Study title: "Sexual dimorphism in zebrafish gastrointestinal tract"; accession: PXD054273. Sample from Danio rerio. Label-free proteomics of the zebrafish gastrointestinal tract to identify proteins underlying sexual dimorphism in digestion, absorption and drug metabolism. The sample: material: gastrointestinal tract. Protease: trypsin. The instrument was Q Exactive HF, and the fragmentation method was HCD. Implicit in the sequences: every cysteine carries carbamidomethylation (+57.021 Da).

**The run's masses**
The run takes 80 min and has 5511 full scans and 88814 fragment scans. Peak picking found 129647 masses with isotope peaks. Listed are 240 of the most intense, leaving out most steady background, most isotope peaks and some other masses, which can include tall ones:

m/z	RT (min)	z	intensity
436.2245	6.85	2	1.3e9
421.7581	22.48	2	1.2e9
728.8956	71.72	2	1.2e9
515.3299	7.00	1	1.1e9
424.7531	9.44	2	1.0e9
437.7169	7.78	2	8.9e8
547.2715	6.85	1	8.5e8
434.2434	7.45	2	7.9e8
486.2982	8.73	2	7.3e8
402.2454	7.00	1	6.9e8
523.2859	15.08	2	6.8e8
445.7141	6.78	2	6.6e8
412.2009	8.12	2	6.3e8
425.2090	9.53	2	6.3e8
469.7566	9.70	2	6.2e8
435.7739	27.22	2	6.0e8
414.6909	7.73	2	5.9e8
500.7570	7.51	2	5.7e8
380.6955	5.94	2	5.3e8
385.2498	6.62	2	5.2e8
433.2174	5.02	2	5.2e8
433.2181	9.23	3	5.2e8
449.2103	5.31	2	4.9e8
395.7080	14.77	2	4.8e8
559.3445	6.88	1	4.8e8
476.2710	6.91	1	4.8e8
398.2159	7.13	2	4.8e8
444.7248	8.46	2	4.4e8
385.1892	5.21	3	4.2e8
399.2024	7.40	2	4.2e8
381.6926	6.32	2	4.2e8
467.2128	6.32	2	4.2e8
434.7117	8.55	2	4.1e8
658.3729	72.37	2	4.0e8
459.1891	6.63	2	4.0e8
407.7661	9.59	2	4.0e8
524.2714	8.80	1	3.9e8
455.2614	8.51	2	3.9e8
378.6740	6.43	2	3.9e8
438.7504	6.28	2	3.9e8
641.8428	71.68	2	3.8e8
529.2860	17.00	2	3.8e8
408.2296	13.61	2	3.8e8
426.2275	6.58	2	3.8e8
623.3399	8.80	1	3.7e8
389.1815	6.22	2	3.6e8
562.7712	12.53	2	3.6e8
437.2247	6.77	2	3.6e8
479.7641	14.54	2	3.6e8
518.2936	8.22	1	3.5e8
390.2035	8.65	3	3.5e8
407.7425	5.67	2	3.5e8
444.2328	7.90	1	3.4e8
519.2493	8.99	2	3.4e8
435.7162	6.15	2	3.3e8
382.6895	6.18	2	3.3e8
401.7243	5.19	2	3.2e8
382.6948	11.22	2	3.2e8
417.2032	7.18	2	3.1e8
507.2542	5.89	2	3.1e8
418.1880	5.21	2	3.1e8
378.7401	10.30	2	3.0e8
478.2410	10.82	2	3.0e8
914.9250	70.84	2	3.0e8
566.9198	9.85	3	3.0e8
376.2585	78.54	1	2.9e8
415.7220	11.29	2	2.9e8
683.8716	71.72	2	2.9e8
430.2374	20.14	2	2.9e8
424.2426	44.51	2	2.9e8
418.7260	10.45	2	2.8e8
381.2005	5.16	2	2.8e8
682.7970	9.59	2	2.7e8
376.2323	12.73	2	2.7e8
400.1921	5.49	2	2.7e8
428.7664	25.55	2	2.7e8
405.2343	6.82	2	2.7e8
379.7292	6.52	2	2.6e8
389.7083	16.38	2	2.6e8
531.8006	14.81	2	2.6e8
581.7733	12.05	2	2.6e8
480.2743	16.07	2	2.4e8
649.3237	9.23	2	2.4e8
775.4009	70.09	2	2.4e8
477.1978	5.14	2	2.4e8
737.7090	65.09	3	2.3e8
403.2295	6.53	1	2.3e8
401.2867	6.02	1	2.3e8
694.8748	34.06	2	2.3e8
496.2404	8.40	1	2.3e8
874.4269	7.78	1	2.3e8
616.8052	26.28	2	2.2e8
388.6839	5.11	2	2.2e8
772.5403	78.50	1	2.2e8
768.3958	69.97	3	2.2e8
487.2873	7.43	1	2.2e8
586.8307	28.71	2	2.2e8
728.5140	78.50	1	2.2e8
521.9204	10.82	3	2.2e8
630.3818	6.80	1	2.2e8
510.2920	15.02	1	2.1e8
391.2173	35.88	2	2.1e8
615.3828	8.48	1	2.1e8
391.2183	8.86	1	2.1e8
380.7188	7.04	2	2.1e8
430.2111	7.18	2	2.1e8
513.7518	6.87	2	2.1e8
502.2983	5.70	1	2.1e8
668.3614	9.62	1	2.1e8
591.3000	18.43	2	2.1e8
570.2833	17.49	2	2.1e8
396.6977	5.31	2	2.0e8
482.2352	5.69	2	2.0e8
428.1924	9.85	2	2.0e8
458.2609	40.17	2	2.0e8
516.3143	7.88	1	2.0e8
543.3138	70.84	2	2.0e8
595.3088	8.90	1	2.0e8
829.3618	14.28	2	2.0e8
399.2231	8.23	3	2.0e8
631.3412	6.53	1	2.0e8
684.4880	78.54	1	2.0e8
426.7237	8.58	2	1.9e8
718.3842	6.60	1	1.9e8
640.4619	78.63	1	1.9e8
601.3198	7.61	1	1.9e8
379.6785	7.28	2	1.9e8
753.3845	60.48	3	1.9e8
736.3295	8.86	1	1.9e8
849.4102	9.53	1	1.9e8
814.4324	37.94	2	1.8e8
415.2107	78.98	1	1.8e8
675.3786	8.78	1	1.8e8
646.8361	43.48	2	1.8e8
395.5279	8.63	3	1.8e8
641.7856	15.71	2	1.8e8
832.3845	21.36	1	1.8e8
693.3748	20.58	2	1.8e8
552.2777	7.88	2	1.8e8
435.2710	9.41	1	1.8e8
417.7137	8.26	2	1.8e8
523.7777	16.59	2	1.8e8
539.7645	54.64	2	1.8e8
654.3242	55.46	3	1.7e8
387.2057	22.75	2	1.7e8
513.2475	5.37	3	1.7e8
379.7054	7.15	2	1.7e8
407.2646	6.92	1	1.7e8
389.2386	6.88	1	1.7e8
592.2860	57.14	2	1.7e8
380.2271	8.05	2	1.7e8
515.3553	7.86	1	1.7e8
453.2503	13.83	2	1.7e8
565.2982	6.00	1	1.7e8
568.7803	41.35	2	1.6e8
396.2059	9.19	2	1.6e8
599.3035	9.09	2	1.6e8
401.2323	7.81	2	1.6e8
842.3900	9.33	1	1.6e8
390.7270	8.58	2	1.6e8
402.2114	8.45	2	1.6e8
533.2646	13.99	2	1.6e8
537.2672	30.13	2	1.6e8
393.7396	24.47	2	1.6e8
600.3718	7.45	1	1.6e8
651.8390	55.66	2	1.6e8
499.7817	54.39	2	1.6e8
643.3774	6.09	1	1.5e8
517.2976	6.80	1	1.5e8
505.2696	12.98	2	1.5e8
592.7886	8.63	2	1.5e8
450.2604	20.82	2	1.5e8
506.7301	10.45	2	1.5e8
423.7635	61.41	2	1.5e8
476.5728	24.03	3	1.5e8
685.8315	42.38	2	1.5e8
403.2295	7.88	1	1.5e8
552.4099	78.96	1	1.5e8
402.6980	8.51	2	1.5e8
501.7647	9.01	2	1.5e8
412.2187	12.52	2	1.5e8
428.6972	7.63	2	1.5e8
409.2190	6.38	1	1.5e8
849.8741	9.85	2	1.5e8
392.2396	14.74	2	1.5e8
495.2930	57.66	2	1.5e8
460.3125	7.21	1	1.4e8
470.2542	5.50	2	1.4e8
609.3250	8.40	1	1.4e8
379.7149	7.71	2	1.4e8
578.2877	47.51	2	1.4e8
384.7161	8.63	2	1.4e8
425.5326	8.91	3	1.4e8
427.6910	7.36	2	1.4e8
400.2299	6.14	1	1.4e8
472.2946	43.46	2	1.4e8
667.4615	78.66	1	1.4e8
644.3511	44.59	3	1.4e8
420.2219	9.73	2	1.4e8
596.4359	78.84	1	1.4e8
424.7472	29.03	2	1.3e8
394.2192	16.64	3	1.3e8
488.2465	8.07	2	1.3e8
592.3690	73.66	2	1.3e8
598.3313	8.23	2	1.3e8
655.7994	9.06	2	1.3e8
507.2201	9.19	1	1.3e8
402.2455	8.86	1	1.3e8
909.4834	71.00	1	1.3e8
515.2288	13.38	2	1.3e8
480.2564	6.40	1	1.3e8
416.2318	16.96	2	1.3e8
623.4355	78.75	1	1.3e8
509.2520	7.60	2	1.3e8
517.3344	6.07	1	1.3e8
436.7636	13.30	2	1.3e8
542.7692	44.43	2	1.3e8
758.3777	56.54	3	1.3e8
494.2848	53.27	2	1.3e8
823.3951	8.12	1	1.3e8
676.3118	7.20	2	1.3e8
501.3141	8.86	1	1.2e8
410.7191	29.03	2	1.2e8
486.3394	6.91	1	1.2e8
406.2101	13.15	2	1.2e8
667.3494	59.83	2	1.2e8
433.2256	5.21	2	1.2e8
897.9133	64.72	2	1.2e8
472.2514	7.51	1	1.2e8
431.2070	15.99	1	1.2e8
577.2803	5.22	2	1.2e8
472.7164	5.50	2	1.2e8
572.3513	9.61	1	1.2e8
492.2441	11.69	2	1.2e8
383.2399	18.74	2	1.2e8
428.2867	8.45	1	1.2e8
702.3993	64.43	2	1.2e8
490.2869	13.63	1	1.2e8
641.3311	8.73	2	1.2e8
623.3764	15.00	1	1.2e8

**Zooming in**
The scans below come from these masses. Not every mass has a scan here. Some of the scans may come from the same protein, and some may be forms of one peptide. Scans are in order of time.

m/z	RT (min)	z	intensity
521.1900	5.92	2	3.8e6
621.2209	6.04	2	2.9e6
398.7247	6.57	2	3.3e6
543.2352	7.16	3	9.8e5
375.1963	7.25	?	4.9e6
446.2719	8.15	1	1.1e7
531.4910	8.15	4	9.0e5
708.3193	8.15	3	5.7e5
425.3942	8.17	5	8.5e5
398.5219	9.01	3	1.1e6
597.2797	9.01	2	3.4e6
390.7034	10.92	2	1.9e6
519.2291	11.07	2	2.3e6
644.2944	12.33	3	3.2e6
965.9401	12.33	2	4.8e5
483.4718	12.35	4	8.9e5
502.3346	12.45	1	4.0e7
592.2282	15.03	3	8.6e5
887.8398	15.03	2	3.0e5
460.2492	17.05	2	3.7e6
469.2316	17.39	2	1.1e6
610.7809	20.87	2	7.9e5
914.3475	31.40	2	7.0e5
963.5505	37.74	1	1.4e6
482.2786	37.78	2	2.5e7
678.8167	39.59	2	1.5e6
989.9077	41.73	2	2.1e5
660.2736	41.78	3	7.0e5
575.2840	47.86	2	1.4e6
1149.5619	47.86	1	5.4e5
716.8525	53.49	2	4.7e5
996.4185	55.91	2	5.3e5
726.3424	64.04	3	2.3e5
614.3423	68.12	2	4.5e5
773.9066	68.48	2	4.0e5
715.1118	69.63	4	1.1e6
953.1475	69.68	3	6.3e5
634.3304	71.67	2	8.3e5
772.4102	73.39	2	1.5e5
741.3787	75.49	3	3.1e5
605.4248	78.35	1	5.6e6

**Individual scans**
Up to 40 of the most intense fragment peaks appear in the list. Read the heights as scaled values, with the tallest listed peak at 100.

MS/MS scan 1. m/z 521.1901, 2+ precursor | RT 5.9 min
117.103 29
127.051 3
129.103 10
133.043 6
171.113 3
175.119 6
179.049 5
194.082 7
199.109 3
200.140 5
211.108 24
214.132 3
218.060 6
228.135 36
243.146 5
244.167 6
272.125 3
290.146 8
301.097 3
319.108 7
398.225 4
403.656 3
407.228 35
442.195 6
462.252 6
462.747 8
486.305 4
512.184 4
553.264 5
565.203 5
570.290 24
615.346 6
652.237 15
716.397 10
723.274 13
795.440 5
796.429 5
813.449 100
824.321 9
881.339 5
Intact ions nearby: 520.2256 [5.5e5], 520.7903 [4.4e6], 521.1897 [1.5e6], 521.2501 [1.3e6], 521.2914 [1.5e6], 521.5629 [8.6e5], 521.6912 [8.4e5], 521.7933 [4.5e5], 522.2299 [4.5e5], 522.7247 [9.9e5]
Peak identities: 175.119: y1 +R; 290.146: y2 +D; 565.203: y4 +CD; 652.237: y5 +S; 723.274: y6 +A; 824.321: y7 +T; 881.339: y8 +G; 218.060: b2 +CG; 319.108: b3 +T; 403.656: y7-H2O++; 301.097: b3-H2O; 133.043: a1; 512.184: precursor-H2O++
Ranked matches:
1) CGTASCDDR | firm, 99%
Protein: Laminin alpha 4 (lama4, Q2TJF5)

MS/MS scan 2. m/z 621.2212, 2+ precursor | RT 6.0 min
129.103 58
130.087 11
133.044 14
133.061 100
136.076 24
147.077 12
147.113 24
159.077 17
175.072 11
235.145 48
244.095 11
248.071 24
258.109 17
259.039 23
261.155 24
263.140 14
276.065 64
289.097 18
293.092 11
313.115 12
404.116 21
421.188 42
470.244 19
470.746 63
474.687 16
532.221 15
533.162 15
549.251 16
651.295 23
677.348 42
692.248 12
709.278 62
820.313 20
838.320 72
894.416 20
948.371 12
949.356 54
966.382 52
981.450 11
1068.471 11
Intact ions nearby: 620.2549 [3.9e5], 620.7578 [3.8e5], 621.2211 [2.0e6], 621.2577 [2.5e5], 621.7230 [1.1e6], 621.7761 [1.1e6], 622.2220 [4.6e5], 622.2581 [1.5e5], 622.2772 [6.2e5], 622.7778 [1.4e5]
Peak identities: 147.113: y1 +K; 261.155: y2 +N; 421.188: y3 +C; 549.251: y4 +Q; 709.278: y5 +C; 838.320: y6 +E; 966.382: y7 +Q; 276.065: b2 +DC; 533.162: b4 +QE; 129.103: y1-H2O; 130.087: y1-NH3; 532.221: y4-NH3; 692.248: y5-NH3; 820.313: y6-H2O; 948.371: y7-H2O; 949.356: y7-NH3; 474.687: y7-H2O++; 248.071: a2; 258.109: int. QE; 289.097: int. CQ; 133.044: immonium C(cam)
Ranked matches:
1) DCQECQCNK | firm, 99%
Protein: Laminin alpha 4 (lama4, Q2TJF5)

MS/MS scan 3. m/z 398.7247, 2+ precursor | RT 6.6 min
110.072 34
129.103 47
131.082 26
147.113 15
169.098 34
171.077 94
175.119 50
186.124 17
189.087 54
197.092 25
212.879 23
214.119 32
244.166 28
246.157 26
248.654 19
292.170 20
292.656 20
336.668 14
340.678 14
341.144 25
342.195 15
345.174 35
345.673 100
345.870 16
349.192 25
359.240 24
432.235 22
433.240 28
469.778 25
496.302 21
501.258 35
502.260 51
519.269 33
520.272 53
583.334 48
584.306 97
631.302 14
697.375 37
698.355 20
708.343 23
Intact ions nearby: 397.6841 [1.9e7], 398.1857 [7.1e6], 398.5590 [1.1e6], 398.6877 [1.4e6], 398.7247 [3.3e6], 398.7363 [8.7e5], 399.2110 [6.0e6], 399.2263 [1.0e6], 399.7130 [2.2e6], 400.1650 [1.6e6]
Peak identities: 175.119: y1 +R; 246.157: y2 +A; 359.240: y3 +L; 496.302: y4 +H; 248.654: y4++; 583.334: y5 +S; 292.170: y5++; 697.375: y6 +N; 349.192: y6++; 214.119: b2 +VN; 340.678: y6-NH3++; 197.092: b2-NH3; 186.124: a2; 110.072: immonium H
Ranked matches:
1) VNSHLAR | firm, 99%
Protein: Spectrin beta chain, non-erythrocytic 4 isoform X1 (sptbn4b, A0AC58HUR0)

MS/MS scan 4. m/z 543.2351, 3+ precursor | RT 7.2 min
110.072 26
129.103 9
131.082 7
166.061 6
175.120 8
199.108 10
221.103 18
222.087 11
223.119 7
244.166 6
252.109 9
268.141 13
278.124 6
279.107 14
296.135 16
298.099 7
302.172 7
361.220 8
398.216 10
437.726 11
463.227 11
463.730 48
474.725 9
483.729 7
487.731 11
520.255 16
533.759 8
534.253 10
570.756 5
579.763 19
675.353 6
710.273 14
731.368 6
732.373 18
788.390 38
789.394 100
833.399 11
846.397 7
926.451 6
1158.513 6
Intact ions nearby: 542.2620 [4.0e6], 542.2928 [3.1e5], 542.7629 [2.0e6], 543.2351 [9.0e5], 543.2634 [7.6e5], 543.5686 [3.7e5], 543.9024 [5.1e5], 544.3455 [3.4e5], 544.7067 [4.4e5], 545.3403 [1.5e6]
Peak identities: 175.120: y1 +R; 710.273: y5; 1158.513: y9; 579.763: y9++; 570.756: y9-H2O++; 110.072: immonium H
Ranked matches:
1) ATCHPLTHSCQCR | tentative, 55%
Protein: Laminin alpha 4 (lama4, Q2TJF5), if the peptide is right

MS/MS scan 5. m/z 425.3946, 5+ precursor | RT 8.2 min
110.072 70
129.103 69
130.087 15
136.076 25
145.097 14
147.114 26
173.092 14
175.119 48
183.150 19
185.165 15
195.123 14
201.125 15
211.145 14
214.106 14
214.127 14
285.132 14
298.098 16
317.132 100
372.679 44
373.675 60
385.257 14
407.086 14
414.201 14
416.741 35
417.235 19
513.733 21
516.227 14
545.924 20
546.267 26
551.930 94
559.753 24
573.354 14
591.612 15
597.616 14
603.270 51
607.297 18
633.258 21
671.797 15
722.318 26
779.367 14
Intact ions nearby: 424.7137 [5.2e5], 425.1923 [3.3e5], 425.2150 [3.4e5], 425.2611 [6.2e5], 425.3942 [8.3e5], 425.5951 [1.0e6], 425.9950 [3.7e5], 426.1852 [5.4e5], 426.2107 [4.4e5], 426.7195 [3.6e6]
Peak identities: 175.119: y1 +R; 559.753: y10++; 603.270: y11++ +S; 671.797: y12++ +H; 722.318: y13++ +T; 551.930: y15+++ +PL; 597.616: y16+++ +H; 173.092: b2 +AT; 145.097: a2; 110.072: immonium H
Ranked matches:
1) ATCHPLTHSCQCRPGAGGR | good, 90%
Protein: Laminin alpha 4 (lama4, Q2TJF5)

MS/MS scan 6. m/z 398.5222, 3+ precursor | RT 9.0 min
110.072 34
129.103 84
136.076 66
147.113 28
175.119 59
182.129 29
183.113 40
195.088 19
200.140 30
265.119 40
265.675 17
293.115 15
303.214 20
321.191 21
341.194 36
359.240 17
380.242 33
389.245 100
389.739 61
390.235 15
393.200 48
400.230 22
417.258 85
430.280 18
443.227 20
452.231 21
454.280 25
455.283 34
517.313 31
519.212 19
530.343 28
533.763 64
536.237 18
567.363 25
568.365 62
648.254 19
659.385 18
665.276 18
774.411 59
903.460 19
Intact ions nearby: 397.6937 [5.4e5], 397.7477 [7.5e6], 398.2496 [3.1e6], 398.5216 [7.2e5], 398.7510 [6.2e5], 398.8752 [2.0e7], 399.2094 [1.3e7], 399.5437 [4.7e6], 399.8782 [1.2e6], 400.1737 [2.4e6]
Peak identities: 175.119: y1 +R; 359.240: y3 +AL; 430.280: y4 +A; 517.313: y5 +S
Ranked matches:
1) RCECASAALR | good, 90%
Protein: Laminin alpha 4 (lama4, Q2TJF5)
Probable co-eluting peptide: KYEDEINKR (3+), giving 303.214: y2; 417.258: y3; 530.343: y4; 536.237: b4; 659.385: y5; 665.276: b5; 774.411: y6

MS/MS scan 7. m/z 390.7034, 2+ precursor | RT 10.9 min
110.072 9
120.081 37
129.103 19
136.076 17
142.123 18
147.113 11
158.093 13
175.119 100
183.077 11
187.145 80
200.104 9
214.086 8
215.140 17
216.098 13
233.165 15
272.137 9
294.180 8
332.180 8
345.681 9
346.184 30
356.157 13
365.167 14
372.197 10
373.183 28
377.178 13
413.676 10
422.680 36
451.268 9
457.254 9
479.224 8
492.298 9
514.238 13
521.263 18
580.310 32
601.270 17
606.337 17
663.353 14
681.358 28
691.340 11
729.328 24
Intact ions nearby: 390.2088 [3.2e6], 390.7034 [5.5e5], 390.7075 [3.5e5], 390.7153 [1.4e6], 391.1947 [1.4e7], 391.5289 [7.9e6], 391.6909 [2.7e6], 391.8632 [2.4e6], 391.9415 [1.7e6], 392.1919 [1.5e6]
Peak identities: 175.119: y1 +R; 492.298: y4 +AFV; 606.337: y5 +N; 158.093: y1-NH3; 120.081: immonium F
Ranked matches:
1) SSNAFVR | fair, 65%
Protein: Glucose-6-phosphatase (g6pc1a.2, F1QHF8), if the peptide is right

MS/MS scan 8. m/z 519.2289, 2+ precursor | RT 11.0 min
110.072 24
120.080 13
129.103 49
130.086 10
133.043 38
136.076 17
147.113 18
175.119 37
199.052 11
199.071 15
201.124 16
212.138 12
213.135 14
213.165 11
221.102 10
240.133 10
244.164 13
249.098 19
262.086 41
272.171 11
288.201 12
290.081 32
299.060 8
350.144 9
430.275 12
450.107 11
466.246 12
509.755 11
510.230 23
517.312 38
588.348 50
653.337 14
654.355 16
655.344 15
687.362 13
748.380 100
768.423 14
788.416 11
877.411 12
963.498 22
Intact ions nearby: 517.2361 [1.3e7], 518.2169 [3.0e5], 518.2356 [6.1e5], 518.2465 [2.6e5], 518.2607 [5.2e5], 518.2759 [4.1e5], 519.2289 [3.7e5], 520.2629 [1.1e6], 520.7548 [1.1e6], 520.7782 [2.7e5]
Against scan 6, the neutral mass is about 156.10 Da lighter. Shared peaks include that scan's y1, y4 and y5.
Peak identities: 175.119: y1 +R; 288.201: y2 +L; 430.275: y4 +AA; 517.312: y5 +S; 588.348: y6 +A; 748.380: y7 +C; 877.411: y8 +E; 290.081: b2 +CE; 450.107: b3 +C; 133.043: a1; 262.086: a2; 510.230: precursor-H2O++
Ranked matches:
1) CECASAALR | firm, 99%
Protein: Laminin alpha 4 (lama4, Q2TJF5)

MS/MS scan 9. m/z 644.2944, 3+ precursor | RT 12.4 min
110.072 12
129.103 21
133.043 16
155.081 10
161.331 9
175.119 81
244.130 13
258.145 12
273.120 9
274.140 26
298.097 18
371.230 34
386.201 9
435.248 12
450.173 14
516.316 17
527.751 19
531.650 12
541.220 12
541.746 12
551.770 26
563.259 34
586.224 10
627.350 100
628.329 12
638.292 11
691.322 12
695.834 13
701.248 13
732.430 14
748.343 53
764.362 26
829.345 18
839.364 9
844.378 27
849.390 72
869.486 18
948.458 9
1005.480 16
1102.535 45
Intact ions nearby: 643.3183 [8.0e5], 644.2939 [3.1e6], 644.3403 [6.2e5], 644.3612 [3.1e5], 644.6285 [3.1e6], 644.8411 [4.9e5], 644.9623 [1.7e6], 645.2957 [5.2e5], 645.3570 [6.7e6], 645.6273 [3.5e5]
Peak identities: 175.119: y1 +R; 450.173: y3 +CD; 563.259: y4 +L; 691.322: y5 +Q; 748.343: y6 +G; 849.390: y7 +T; 948.458: y8 +V; 1005.480: y9 +G; 1102.535: y10 +P; 551.770: y10++; 695.834: y12++ +CK; 764.362: y13++ +H; 844.378: y14++ +C; 244.130: b3 +SGV; 541.220: b5 +CH; 701.248: b6 +C; 829.345: b7 +K; 541.746: b10++ +PGV; 273.120: y2-NH3; 638.292: precursor-H2O+++; 155.081: int. PG; 258.145: int. GVT; 298.097: int. CH; 386.201: int. VTGQ; 586.224: int. CHCK; 110.072: immonium H; 133.043: immonium C(cam)
Ranked matches:
1) SGVCHCKPGVTGQLCDR | firm, 99%
Protein: Laminin alpha 4 (lama4, Q2TJF5)

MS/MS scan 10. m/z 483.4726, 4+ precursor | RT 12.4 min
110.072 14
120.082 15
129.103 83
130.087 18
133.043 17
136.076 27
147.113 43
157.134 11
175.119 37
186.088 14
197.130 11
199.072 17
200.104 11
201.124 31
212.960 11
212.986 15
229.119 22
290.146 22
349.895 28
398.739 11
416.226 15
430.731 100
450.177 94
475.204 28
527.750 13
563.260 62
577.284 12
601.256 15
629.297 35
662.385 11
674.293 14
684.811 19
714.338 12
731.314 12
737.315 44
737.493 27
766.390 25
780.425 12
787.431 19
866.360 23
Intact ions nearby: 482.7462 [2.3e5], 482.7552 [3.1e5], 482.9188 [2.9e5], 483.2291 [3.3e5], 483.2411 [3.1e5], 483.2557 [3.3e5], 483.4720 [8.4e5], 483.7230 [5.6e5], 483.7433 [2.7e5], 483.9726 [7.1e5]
The same neutral mass as scan 9, in a different charge state and at about the same time. Shared peaks include that scan's y1, y3 and y4.
Peak identities: 175.119: y1 +R; 290.146: y2 +D; 450.177: y3 +C; 563.260: y4 +L; 684.811: b13++; 674.293: y5-NH3; 731.314: y6-NH3; 110.072: immonium H; 133.043: immonium C(cam)
Ranked matches:
1) SGVCHCKPGVTGQLCDR | good, 90%
Protein: Laminin alpha 4 (lama4, Q2TJF5)

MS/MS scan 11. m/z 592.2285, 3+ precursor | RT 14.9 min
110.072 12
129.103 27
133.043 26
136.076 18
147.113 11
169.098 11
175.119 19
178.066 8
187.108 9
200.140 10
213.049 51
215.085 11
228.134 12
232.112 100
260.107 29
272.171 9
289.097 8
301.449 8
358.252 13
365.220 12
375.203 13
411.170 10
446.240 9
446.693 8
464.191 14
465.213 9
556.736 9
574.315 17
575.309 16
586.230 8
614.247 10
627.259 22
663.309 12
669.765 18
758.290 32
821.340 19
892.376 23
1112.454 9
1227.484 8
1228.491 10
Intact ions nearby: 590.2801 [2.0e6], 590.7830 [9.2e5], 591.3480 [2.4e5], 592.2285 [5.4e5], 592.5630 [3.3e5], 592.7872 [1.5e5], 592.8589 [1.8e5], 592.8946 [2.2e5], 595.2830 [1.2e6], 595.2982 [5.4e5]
Peak identities: 175.119: y1 +R; 464.191: y3 +CE; 627.259: y4 +Y; 821.340: y6 +GH; 411.170: y6++; 892.376: y7 +A; 446.693: y7++; 1112.454: y9 +GY; 556.736: y9++; 1227.484: y10 +D; 614.247: y10++; 758.290: y12++ +CQ; 260.107: b2 +CV; 669.765: y11-NH3++; 133.043: a1; 232.112: a2; 586.230: precursor-H2O+++; 289.097: int. CQ; 110.072: immonium H; 136.076: immonium Y; 1228.491: y10 isotope
Ranked matches:
1) CVCQDGYAGHYCER | firm, 99%
Protein: Laminin alpha 4 (lama4, Q2TJF5)

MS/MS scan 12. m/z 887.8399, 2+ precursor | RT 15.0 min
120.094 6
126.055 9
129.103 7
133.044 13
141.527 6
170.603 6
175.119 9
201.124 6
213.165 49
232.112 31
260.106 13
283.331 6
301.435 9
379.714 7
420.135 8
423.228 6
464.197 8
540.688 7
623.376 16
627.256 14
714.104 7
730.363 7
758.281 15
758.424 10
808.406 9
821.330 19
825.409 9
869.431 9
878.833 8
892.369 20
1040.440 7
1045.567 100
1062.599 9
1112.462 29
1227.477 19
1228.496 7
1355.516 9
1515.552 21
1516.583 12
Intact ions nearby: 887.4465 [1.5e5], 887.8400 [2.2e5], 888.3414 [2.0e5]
Same neutral mass as scan 11, at another charge and at about the same time. The peaks in common include that scan's y1, y3, y4, y6, y7, y9, y10 and y12++.
Peak identities: 175.119: y1 +R; 464.197: y3 +CE; 627.256: y4 +Y; 821.330: y6 +GH; 892.369: y7 +A; 1112.462: y9 +GY; 1227.477: y10 +D; 1355.516: y11 +Q; 1515.552: y12 +C; 758.281: y12++; 260.106: b2 +CV; 420.135: b3 +C; 133.044: a1; 232.112: a2; 878.833: precursor-H2O++
Ranked matches:
1) CVCQDGYAGHYCER | firm, 99%
Protein: Laminin alpha 4 (lama4, Q2TJF5)

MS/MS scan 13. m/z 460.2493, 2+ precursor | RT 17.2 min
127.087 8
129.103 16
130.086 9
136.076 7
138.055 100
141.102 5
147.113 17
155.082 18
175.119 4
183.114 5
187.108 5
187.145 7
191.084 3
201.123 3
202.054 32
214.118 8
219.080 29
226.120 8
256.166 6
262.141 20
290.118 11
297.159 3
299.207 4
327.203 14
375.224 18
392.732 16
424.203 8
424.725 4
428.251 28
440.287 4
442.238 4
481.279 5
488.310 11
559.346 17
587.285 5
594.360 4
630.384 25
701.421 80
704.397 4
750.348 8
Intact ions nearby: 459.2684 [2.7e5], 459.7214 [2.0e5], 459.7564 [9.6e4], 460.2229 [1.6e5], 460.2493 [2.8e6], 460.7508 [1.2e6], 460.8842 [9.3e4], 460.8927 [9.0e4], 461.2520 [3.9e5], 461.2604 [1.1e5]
Peak identities: 147.113: y1 +K; 262.141: y2 +D; 375.224: y3 +L; 488.310: y4 +L; 559.346: y5 +A; 630.384: y6 +A; 701.421: y7 +A; 219.080: b2 +AM[+15.9949]; 290.118: b3 +A; 129.103: y1-H2O; 130.086: y1-NH3; 155.082: b2-CH4SO; 226.120: b3-CH4SO; 297.159: b4-CH4SO; 481.279: b6-CH4SO; 594.360: b7-CH4SO; 191.084: a2; 428.251: precursor-CH4SO++; 214.118: int. AAA; 256.166: int. AAL; 327.203: int. AAAL
Ranked matches:
1) AM[+15.9949]AAALLDK | firm, 99%
Protein: glycine hydroxymethyltransferase (shmt2, A9LDD9)

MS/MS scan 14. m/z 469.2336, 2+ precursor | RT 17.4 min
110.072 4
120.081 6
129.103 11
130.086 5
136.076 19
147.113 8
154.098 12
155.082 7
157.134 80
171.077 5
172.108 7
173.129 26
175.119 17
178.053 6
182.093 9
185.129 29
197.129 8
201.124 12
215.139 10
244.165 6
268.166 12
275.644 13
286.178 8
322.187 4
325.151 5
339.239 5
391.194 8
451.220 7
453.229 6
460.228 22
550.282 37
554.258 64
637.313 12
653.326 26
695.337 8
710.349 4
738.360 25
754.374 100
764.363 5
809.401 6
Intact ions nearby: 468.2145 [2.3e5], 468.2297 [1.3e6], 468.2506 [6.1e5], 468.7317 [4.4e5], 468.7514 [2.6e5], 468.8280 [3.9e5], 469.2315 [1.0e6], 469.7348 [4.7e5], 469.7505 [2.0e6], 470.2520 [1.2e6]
Peak identities: 175.119: y1 +R; 322.187: y2 +F; 453.229: y3 +M; 550.282: y4 +P; 275.644: y4++; 637.313: y5 +S; 738.360: y6 +T; 809.401: y7 +A; 182.093: b2-H2O; 172.108: a2; 460.228: precursor-H2O++; 120.081: immonium F
Ranked matches:
1) QATSPMFR | firm, 99%
Protein: glycine hydroxymethyltransferase (shmt2, A9LDD9)

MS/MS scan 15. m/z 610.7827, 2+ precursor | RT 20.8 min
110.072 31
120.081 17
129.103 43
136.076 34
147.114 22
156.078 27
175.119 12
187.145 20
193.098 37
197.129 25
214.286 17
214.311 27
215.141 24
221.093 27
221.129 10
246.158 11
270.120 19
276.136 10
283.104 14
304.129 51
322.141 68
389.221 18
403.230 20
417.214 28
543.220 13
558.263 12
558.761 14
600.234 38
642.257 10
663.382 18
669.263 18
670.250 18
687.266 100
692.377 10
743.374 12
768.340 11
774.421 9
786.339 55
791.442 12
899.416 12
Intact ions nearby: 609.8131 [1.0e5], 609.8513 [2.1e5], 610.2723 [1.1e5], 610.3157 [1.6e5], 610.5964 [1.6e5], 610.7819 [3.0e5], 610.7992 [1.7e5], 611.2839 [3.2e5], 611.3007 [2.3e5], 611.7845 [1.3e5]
Peak identities: 156.078: y1 +H; 270.120: y2 +N; 543.220: y5 +GTD; 600.234: y6 +G; 687.266: y7 +S; 786.339: y8 +V; 899.416: y9 +L; 221.093: b2 +GY; 322.141: b3 +T; 669.263: y7-H2O; 670.250: y7-NH3; 768.340: y8-H2O; 304.129: b3-H2O; 417.214: b4-H2O; 193.098: a2; 187.145: int. TL-CO; 197.129: int. TL-H2O; 215.141: int. TL; 110.072: immonium H; 136.076: immonium Y
Ranked matches:
1) GYTLVSGGTDNH | firm, 99%
Protein: glycine hydroxymethyltransferase (shmt2, A9LDD9)

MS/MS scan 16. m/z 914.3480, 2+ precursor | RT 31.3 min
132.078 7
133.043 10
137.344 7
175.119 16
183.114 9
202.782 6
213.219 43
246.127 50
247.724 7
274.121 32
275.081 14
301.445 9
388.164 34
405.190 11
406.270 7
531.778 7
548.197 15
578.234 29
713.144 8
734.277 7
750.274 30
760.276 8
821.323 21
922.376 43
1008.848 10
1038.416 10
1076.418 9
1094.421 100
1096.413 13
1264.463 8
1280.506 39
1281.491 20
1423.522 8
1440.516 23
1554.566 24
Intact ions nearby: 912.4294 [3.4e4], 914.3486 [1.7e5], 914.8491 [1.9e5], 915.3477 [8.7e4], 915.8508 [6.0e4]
Peak identities: 175.119: y1 +R; 578.234: y4 +NCE; 750.274: y6 +GD; 821.323: y7 +A; 922.376: y8 +T; 1094.421: y10 +GD; 1280.506: y11 +W; 1440.516: y12 +C; 1554.566: y13 +N; 274.121: b2 +CL; 388.164: b3 +N; 548.197: b4 +C; 734.277: b5 +W; 1076.418: y10-H2O; 1423.522: y12-NH3; 133.043: a1; 246.127: a2; 275.081: int. NC
Ranked matches:
1) CLNCWGDTAGDNCER | firm, 99%
Protein: Laminin alpha 4 (lama4, Q2TJF5)

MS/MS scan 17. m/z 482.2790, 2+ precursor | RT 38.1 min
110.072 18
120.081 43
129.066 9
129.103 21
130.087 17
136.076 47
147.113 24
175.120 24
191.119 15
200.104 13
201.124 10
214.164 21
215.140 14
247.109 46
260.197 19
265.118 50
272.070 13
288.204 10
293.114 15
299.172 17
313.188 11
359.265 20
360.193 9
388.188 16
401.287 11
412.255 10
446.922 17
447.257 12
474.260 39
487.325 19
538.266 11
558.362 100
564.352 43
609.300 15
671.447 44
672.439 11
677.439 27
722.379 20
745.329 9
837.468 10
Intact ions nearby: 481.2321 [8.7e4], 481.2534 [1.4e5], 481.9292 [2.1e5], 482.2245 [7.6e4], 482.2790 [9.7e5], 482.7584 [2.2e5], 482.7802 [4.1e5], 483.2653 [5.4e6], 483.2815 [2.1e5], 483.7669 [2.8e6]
Peak identities: 147.113: y1 +K; 260.197: y2 +L; 359.265: y3 +V; 487.325: y4 +Q; 558.362: y5 +A; 671.447: y6 +I; 293.114: b2 +EY; 129.103: y1-H2O; 130.087: y1-NH3; 388.188: b3-H2O; 265.118: a2; 200.104: int. AQ; 299.172: int. AQV; 313.188: int. IAQ; 412.255: int. IAQV; 136.076: immonium Y
Ranked matches:
1) EYIAQVLK | firm, 99%
Protein: glycine hydroxymethyltransferase (shmt2, A9LDD9)

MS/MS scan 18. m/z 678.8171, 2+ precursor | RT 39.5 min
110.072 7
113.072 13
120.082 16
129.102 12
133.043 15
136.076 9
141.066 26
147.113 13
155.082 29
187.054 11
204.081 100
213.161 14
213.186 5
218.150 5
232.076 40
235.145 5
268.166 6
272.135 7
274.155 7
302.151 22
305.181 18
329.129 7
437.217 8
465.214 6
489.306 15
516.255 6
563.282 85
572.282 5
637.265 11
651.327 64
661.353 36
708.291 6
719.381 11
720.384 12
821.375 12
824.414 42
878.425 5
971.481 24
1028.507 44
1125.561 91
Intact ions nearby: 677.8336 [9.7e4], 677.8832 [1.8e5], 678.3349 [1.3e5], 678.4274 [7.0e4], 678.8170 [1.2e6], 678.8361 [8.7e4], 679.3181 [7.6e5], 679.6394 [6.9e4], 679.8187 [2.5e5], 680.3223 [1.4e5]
Peak identities: 147.113: y1 +K; 218.150: y2 +A; 305.181: y3 +S; 489.306: y5 +AI; 661.353: y7 +GD; 824.414: y8 +Y; 971.481: y9 +F; 1028.507: y10 +G; 1125.561: y11 +P; 563.282: y11++; 232.076: b2 +CA; 329.129: b3 +P; 129.102: y1-H2O; 133.043: a1; 204.081: a2; 155.082: int. PG; 302.151: int. PGF; 465.214: int. PGFY; 637.265: int. PGFYGD; 120.082: immonium F; 136.076: immonium Y
Ranked matches:
1) CAPGFYGDAISAK | firm, 99%
Protein: Laminin alpha 4 (lama4, Q2TJF5)

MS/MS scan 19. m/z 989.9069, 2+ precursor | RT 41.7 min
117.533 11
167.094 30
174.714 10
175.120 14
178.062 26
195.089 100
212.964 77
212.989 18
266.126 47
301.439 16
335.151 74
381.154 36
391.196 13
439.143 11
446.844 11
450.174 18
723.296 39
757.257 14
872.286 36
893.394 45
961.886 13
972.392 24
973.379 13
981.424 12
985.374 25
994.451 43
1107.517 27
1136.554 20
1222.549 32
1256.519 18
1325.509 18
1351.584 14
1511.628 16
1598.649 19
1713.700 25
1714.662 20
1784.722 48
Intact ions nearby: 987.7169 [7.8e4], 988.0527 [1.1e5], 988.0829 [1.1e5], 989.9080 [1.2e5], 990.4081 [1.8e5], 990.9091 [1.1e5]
Peak identities: 175.120: y1 +R; 335.151: y2 +C; 450.174: y3 +D; 723.296: y5 +CI; 893.394: y7 +GI; 994.451: y8 +T; 1107.517: y9 +I; 1222.549: y10 +D; 1351.584: y11 +E; 1511.628: y12 +C; 1598.649: y13 +S; 1713.700: y14 +D; 1784.722: y15 +A; 195.089: b2 +GH; 266.126: b3 +A; 381.154: b4 +D; 757.257: b7 +SCE; 872.286: b8 +D; 985.374: b9 +I; 1256.519: b12 +TGI; 167.094: a2
Ranked matches:
1) GHADSCEDITGICIDCR | firm, 99%
Protein: Laminin alpha 4 (lama4, Q2TJF5)

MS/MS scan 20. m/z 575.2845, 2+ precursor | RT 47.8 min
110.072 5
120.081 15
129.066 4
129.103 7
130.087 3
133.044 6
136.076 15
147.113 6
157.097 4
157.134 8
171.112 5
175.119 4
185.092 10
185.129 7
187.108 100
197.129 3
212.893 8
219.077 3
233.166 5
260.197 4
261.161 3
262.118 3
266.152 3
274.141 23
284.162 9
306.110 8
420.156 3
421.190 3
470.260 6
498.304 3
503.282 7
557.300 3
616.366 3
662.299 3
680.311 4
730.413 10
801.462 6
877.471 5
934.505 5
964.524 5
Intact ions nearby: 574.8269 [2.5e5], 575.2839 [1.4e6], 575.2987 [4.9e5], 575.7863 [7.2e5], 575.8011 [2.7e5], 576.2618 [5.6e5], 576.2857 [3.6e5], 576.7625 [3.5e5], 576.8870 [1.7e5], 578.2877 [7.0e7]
Peak identities: 187.108: y2 +PA; 274.141: y3 +S; 470.260: y5 +PV; 557.300: y6 +S; 261.161: b2 +LF; 421.190: b3 +C; 680.311: b6 +TAS; 662.299: b6-H2O; 233.166: a2; 157.097: int. SP-CO; 185.092: int. SP; 197.129: int. PV; 266.152: int. SPV-H2O; 284.162: int. SPV; 420.156: int. CTAS; 120.081: immonium F; 133.044: immonium C(cam)
Ranked matches:
1) LFCTASPVSPA | firm, 99%
Protein: Glycerol-3-phosphate dehydrogenase [NAD(+)] (gpd1b, Q7T1E0)

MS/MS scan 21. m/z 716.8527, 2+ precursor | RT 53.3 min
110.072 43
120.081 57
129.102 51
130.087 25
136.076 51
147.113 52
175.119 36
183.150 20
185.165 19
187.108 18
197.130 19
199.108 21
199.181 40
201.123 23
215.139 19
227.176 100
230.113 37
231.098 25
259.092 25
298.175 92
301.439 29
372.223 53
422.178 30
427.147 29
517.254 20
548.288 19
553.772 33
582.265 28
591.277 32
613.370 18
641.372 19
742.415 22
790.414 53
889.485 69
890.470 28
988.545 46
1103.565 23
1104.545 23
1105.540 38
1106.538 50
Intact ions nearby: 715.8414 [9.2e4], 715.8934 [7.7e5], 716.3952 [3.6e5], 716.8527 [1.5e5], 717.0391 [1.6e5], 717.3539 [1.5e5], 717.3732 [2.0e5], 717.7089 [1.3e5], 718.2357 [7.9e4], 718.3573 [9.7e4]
Peak identities: 147.113: y1 +K; 548.288: y5; 790.414: y7 +EI; 889.485: y8 +V; 988.545: y9 +V; 1103.565: y10 +D; 259.092: b2 +EE; 129.102: y1-H2O; 130.087: y1-NH3; 427.147: b4-H2O; 231.098: a2
Ranked matches:
1) EEADVVEICGALK | firm, 99%
Protein: Glycerol-3-phosphate dehydrogenase [NAD(+)] (gpd1b, Q7T1E0)

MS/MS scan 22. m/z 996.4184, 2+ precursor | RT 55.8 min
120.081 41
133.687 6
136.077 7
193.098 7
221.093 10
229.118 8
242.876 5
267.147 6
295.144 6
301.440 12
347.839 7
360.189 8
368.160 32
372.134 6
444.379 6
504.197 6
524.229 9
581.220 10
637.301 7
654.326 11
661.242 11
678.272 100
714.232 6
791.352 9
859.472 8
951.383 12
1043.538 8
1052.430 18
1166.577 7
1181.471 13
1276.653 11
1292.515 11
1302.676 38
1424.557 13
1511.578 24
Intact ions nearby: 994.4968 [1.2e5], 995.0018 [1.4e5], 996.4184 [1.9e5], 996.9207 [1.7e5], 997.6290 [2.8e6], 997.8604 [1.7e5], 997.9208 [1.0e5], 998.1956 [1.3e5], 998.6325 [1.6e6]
Peak identities: 581.220: y4; 678.272: y5 +P; 791.352: y6 +L; 951.383: y7 +C; 1052.430: y8 +T; 1181.471: y9 +E; 1424.557: y11 +DQ; 1511.578: y12 +S; 221.093: b2 +GY; 368.160: b3 +F; 661.242: y5-NH3; 1292.515: y10-NH3; 193.098: a2; 372.134: int. PCN; 120.081: immonium F; 136.077: immonium Y
Ranked matches:
1) GYFLSDQETCLPCNCK | firm, 99%
Protein: Laminin alpha 4 (lama4, Q2TJF5)

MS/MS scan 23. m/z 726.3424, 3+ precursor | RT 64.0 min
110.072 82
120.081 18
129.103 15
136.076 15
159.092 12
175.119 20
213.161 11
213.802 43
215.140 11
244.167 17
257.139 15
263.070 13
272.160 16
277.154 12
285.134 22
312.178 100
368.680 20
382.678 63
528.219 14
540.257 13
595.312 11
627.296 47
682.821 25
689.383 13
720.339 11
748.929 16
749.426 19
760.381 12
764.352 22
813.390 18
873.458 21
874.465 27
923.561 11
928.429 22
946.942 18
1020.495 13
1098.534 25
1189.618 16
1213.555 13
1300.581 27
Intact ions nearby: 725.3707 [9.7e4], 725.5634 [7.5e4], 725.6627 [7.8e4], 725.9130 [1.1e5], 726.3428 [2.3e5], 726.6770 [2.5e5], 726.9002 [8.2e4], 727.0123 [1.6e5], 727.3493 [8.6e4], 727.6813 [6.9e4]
Peak identities: 175.119: y1 +R; 1098.534: y8; 1213.555: y9 +D; 1300.581: y10 +S; 764.352: y13++ +LGG; 540.257: b11++; 720.339: b14++ +TCV; 120.081: immonium F
Ranked matches:
1) KEFSASLGGSDTCVFCQKR | good, 90%
Protein: [F-actin]-monooxygenase mical2b (mical2b, F1RA39)

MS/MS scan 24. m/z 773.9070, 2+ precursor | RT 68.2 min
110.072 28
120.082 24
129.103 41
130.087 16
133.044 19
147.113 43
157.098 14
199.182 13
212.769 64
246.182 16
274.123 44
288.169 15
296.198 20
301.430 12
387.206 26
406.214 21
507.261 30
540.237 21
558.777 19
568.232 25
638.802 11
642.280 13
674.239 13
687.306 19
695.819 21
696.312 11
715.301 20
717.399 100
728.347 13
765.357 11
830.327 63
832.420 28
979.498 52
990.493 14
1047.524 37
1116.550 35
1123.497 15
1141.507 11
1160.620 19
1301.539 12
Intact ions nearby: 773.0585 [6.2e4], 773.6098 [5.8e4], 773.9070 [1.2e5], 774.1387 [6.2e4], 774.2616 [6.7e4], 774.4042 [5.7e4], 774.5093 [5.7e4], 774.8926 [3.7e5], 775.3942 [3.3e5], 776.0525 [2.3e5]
Peak identities: 147.113: y1 +K; 990.493: y10; 1047.524: y11 +G; 1160.620: y12 +I; 274.123: b2 +IC; 387.206: b3 +I; 129.103: y1-H2O; 130.087: y1-NH3; 133.044: immonium C(cam)
Ranked matches:
1) ICIIGSGNWGSAIAK | good, 90%
Protein: Glycerol-3-phosphate dehydrogenase [NAD(+)] (gpd1b, Q7T1E0)

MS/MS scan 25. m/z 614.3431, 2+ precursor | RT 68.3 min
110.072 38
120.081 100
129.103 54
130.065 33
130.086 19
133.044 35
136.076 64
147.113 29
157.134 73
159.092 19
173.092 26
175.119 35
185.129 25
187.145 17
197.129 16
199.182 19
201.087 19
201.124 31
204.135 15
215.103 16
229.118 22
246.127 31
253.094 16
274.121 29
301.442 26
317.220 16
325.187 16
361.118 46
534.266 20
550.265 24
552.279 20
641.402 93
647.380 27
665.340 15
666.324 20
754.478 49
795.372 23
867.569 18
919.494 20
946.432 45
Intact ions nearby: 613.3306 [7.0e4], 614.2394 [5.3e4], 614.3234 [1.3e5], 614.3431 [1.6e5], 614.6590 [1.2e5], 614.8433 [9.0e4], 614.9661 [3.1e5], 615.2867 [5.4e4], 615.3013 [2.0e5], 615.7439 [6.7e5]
Peak identities: 147.113: y1 +K; 204.135: y2 +G; 317.220: y3 +L; 641.402: y6 +PNI; 754.478: y7 +L; 867.569: y8 +I; 201.087: b2 +AE; 361.118: b3 +C; 129.103: y1-H2O; 130.086: y1-NH3; 666.324: b6-H2O; 173.092: a2; 325.187: int. LPN; 133.044: immonium C(cam)
Ranked matches:
1) AECILPNILGK | firm, 99%
Protein: Cystathionine beta-synthase (cbsa, A9JT04)

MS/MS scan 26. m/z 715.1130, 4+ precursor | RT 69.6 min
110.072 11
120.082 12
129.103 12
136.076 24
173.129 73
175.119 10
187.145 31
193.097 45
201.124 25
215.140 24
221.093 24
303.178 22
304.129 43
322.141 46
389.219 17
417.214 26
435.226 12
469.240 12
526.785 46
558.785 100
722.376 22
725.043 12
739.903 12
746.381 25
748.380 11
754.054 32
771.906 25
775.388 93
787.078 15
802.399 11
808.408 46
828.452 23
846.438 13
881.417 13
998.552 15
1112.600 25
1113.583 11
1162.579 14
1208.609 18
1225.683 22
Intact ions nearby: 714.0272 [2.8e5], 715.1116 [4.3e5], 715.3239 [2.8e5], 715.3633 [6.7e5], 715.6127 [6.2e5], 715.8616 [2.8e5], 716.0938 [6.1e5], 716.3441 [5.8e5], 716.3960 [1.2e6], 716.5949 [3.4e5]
Peak identities: 175.119: y1 +R; 303.178: y3 +GA; 558.785: y10++; 722.376: y13++ +LVD; 771.906: y14++ +V; 828.452: y15++ +L; 746.381: y21+++; 1162.579: y22++ +S; 775.388: y22+++; 808.408: y23+++ +V; 221.093: b2 +GY; 322.141: b3 +T; 435.226: b4 +L; 526.785: y10-CH4SO++; 304.129: b3-H2O; 417.214: b4-H2O; 193.097: a2; 187.145: int. TL-CO; 215.140: int. TL; 110.072: immonium H; 136.076: immonium Y
Ranked matches:
1) GYTLVSGGTDNHLVLVDLRPQGM[+15.9949]DGAR | good, 90%
Protein: glycine hydroxymethyltransferase (shmt2, A9LDD9)

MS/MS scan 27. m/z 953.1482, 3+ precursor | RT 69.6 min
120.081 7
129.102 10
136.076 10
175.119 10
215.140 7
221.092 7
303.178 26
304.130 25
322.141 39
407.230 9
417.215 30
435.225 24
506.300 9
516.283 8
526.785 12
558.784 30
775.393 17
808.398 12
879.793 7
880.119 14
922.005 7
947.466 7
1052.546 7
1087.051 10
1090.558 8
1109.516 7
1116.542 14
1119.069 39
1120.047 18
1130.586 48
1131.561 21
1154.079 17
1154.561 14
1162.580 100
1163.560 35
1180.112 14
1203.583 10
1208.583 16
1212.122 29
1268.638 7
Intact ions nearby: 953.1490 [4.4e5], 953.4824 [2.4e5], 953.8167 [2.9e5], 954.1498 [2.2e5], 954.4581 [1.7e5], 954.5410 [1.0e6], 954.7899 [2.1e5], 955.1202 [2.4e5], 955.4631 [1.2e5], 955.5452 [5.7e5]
Same neutral mass as scan 26, at another charge and at about the same time. Shared peaks include scan 26's b2, b3, b4, y1, y3, y10++ and y22++.
Peak identities: 175.119: y1 +R; 303.178: y3 +GA; 1116.542: y10; 558.784: y10++; 1090.558: y20++; 1119.069: y21++ +G; 1162.580: y22++ +S; 1212.122: y23++ +V; 1268.638: y24++ +L; 879.793: y25+++ +T; 221.092: b2 +GY; 322.141: b3 +T; 435.225: b4 +L; 526.785: y10-CH4SO++; 1154.079: y22-NH3++; 1180.112: y23-CH4SO++; 1203.583: y23-NH3++; 304.130: b3-H2O; 417.215: b4-H2O; 516.283: b5-H2O; 407.230: a4; 947.466: precursor-NH3+++; 215.140: int. TL; 136.076: immonium Y
Ranked matches:
1) GYTLVSGGTDNHLVLVDLRPQGM[+15.9949]DGAR | good, 90%
Protein: glycine hydroxymethyltransferase (shmt2, A9LDD9)

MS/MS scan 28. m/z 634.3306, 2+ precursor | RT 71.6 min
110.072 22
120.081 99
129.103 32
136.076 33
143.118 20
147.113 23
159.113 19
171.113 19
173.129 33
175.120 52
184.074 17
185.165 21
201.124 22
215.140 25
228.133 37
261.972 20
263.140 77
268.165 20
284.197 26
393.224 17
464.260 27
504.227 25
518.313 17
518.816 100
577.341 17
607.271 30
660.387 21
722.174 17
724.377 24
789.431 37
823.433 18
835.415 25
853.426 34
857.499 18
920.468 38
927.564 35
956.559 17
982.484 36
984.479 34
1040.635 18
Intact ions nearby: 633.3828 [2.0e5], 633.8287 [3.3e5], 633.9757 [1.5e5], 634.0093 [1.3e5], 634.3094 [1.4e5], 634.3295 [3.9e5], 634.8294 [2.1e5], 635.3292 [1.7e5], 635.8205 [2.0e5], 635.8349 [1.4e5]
Peak identities: 175.120: y1 +R; 393.224: y3 +FA; 464.260: y4 +A; 577.341: y5 +I; 724.377: y6 +M[+15.9949]; 853.426: y7 +E; 984.479: y8 +M; 171.113: b2 +LG; 284.197: b3 +L; 660.387: y6-CH4SO; 789.431: y7-CH4SO; 835.415: y7-H2O; 920.468: y8-CH4SO; 143.118: a2; 120.081: immonium F
Ranked matches:
1) LGLMEM[+15.9949]IAFAR | firm, 99%
Protein: Glycerol-3-phosphate dehydrogenase [NAD(+)] (gpd1b, Q7T1E0)

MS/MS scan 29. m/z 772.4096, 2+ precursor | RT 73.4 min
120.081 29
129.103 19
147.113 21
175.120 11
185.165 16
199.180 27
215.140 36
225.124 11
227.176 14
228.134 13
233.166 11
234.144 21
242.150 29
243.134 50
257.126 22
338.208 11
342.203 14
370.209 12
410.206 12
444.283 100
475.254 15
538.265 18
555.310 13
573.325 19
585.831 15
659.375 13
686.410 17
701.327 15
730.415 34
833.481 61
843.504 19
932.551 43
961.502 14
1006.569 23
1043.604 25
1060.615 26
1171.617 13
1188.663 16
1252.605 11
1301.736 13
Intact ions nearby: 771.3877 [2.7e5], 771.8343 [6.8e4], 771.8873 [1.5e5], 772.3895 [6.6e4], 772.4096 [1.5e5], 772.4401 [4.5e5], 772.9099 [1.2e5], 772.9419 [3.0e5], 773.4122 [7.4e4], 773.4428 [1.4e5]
Peak identities: 147.113: y1 +K; 475.254: y4 +EQA; 659.375: y6 +AI; 730.415: y7 +A; 843.504: y8 +L; 1006.569: y9 +Y; 410.206: b4; 538.265: b5 +Q; 701.327: b6 +Y; 129.103: y1-H2O
Ranked matches:
1) [-17.0265]-QAVQQYLAAIEQAK | firm, 99%
Protein: Alpha-aminoadipic semialdehyde dehydrogenase isoform X1 (aldh7a1, A0AC58GIV1)
Probable co-eluting peptide: ELLQQVFLEPLSK (2+), giving 234.144: y2; 243.134: b2; 444.283: y4; 573.325: y5; 686.410: y6; 833.481: y7; 932.551: y8; 1060.615: y9; 1188.663: y10

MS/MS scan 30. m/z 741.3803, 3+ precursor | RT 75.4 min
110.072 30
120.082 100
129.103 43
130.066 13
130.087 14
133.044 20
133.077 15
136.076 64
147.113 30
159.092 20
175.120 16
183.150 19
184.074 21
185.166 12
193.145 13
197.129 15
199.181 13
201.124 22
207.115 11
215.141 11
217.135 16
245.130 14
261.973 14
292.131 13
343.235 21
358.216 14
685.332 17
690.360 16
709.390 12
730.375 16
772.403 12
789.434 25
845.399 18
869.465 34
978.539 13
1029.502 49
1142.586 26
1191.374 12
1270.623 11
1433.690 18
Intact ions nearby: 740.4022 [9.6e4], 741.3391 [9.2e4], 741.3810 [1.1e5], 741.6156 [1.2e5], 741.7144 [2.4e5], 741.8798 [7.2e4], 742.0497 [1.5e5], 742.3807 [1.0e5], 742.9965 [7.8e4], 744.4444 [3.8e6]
Peak identities: 147.113: y1 +K; 343.235: y3 +PV; 869.465: y7; 1029.502: y8 +C; 1142.586: y9 +I; 1270.623: y10 +Q; 1433.690: y11 +Y; 245.130: b2 +FP; 358.216: b3 +L; 690.360: b6 +FNA; 789.434: b7 +V; 129.103: y1-H2O; 130.087: y1-NH3; 772.403: b7-NH3; 217.135: a2; 197.129: int. PV; 292.131: int. YQ; 110.072: immonium H; 120.082: immonium F; 133.044: immonium C(cam); 136.076: immonium Y
Ranked matches:
1) FPLFNAVYQICFQNHPVK | firm, 99%
Protein: Glycerol-3-phosphate dehydrogenase [NAD(+)] (gpd1b, Q7T1E0)

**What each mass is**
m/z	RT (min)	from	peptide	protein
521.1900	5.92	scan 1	CGTASCDDR	lama4
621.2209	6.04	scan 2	DCQECQCNK	lama4
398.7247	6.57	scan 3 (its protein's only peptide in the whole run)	VNSHLAR	sptbn4b (rests on one peptide)
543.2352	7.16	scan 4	ATCHPLTHSCQCR (uncertain)	lama4, if the peptide is right
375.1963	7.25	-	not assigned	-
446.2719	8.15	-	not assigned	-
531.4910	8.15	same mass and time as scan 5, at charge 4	ATCHPLTHSCQCRPGAGGR	lama4
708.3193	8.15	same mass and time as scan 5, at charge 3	ATCHPLTHSCQCRPGAGGR	lama4
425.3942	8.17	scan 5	ATCHPLTHSCQCRPGAGGR	lama4
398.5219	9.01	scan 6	RCECASAALR	lama4
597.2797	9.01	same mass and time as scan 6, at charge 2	RCECASAALR	lama4
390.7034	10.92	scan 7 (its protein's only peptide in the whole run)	SSNAFVR (uncertain)	g6pc1a.2, if the peptide is right (rests on one peptide)
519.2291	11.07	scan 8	CECASAALR	lama4
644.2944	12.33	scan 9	SGVCHCKPGVTGQLCDR	lama4
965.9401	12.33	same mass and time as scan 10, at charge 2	SGVCHCKPGVTGQLCDR	lama4
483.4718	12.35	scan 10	SGVCHCKPGVTGQLCDR	lama4
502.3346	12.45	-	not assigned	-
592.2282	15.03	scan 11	CVCQDGYAGHYCER	lama4
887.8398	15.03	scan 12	CVCQDGYAGHYCER	lama4
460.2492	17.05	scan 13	AM[+15.9949]AAALLDK	shmt2
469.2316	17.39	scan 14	QATSPMFR	shmt2
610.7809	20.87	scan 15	GYTLVSGGTDNH	shmt2
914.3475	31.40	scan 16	CLNCWGDTAGDNCER	lama4
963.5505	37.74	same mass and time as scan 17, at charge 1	EYIAQVLK	shmt2
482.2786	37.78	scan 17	EYIAQVLK	shmt2
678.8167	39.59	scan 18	CAPGFYGDAISAK	lama4
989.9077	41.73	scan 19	GHADSCEDITGICIDCR	lama4
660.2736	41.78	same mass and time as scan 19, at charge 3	GHADSCEDITGICIDCR	lama4
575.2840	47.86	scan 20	LFCTASPVSPA	gpd1b
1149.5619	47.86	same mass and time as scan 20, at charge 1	LFCTASPVSPA	gpd1b
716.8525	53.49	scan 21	EEADVVEICGALK	gpd1b
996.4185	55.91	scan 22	GYFLSDQETCLPCNCK	lama4
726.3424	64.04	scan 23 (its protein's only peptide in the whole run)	KEFSASLGGSDTCVFCQKR	mical2b (rests on one peptide)
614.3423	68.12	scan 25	AECILPNILGK	cbsa
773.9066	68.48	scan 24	ICIIGSGNWGSAIAK	gpd1b
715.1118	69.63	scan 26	GYTLVSGGTDNHLVLVDLRPQGM[+15.9949]DGAR	shmt2
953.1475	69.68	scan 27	GYTLVSGGTDNHLVLVDLRPQGM[+15.9949]DGAR	shmt2
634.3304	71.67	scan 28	LGLMEM[+15.9949]IAFAR	gpd1b
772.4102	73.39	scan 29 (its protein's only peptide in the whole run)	[-17.0265]-QAVQQYLAAIEQAK	aldh7a1 (rests on one peptide)
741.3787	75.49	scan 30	FPLFNAVYQICFQNHPVK	gpd1b
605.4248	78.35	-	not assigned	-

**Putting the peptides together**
- Scans 1, 2, 5, 6, 8, 9, 10, 11, 12, 16, 18, 19 and 22: 11 peptides of Laminin alpha 4 (lama4, Q2TJF5). These scans cover residues 37-69, 123-136, 177-239 and 255-283 of its 1871 residues. Scan 4 may belong here too.
- Scans 13, 14, 15, 17, 26 and 27: 5 peptides of glycine hydroxymethyltransferase (shmt2, A9LDD9). These scans cover residues 329-344 and 348-383 of its 492 residues.
- Scans 20, 21, 24, 28 and 30: 5 peptides of Glycerol-3-phosphate dehydrogenase [NAD(+)] (gpd1b, Q7T1E0). These scans cover residues 6-20, 192-204, 230-251 and 320-337 of its 350 residues.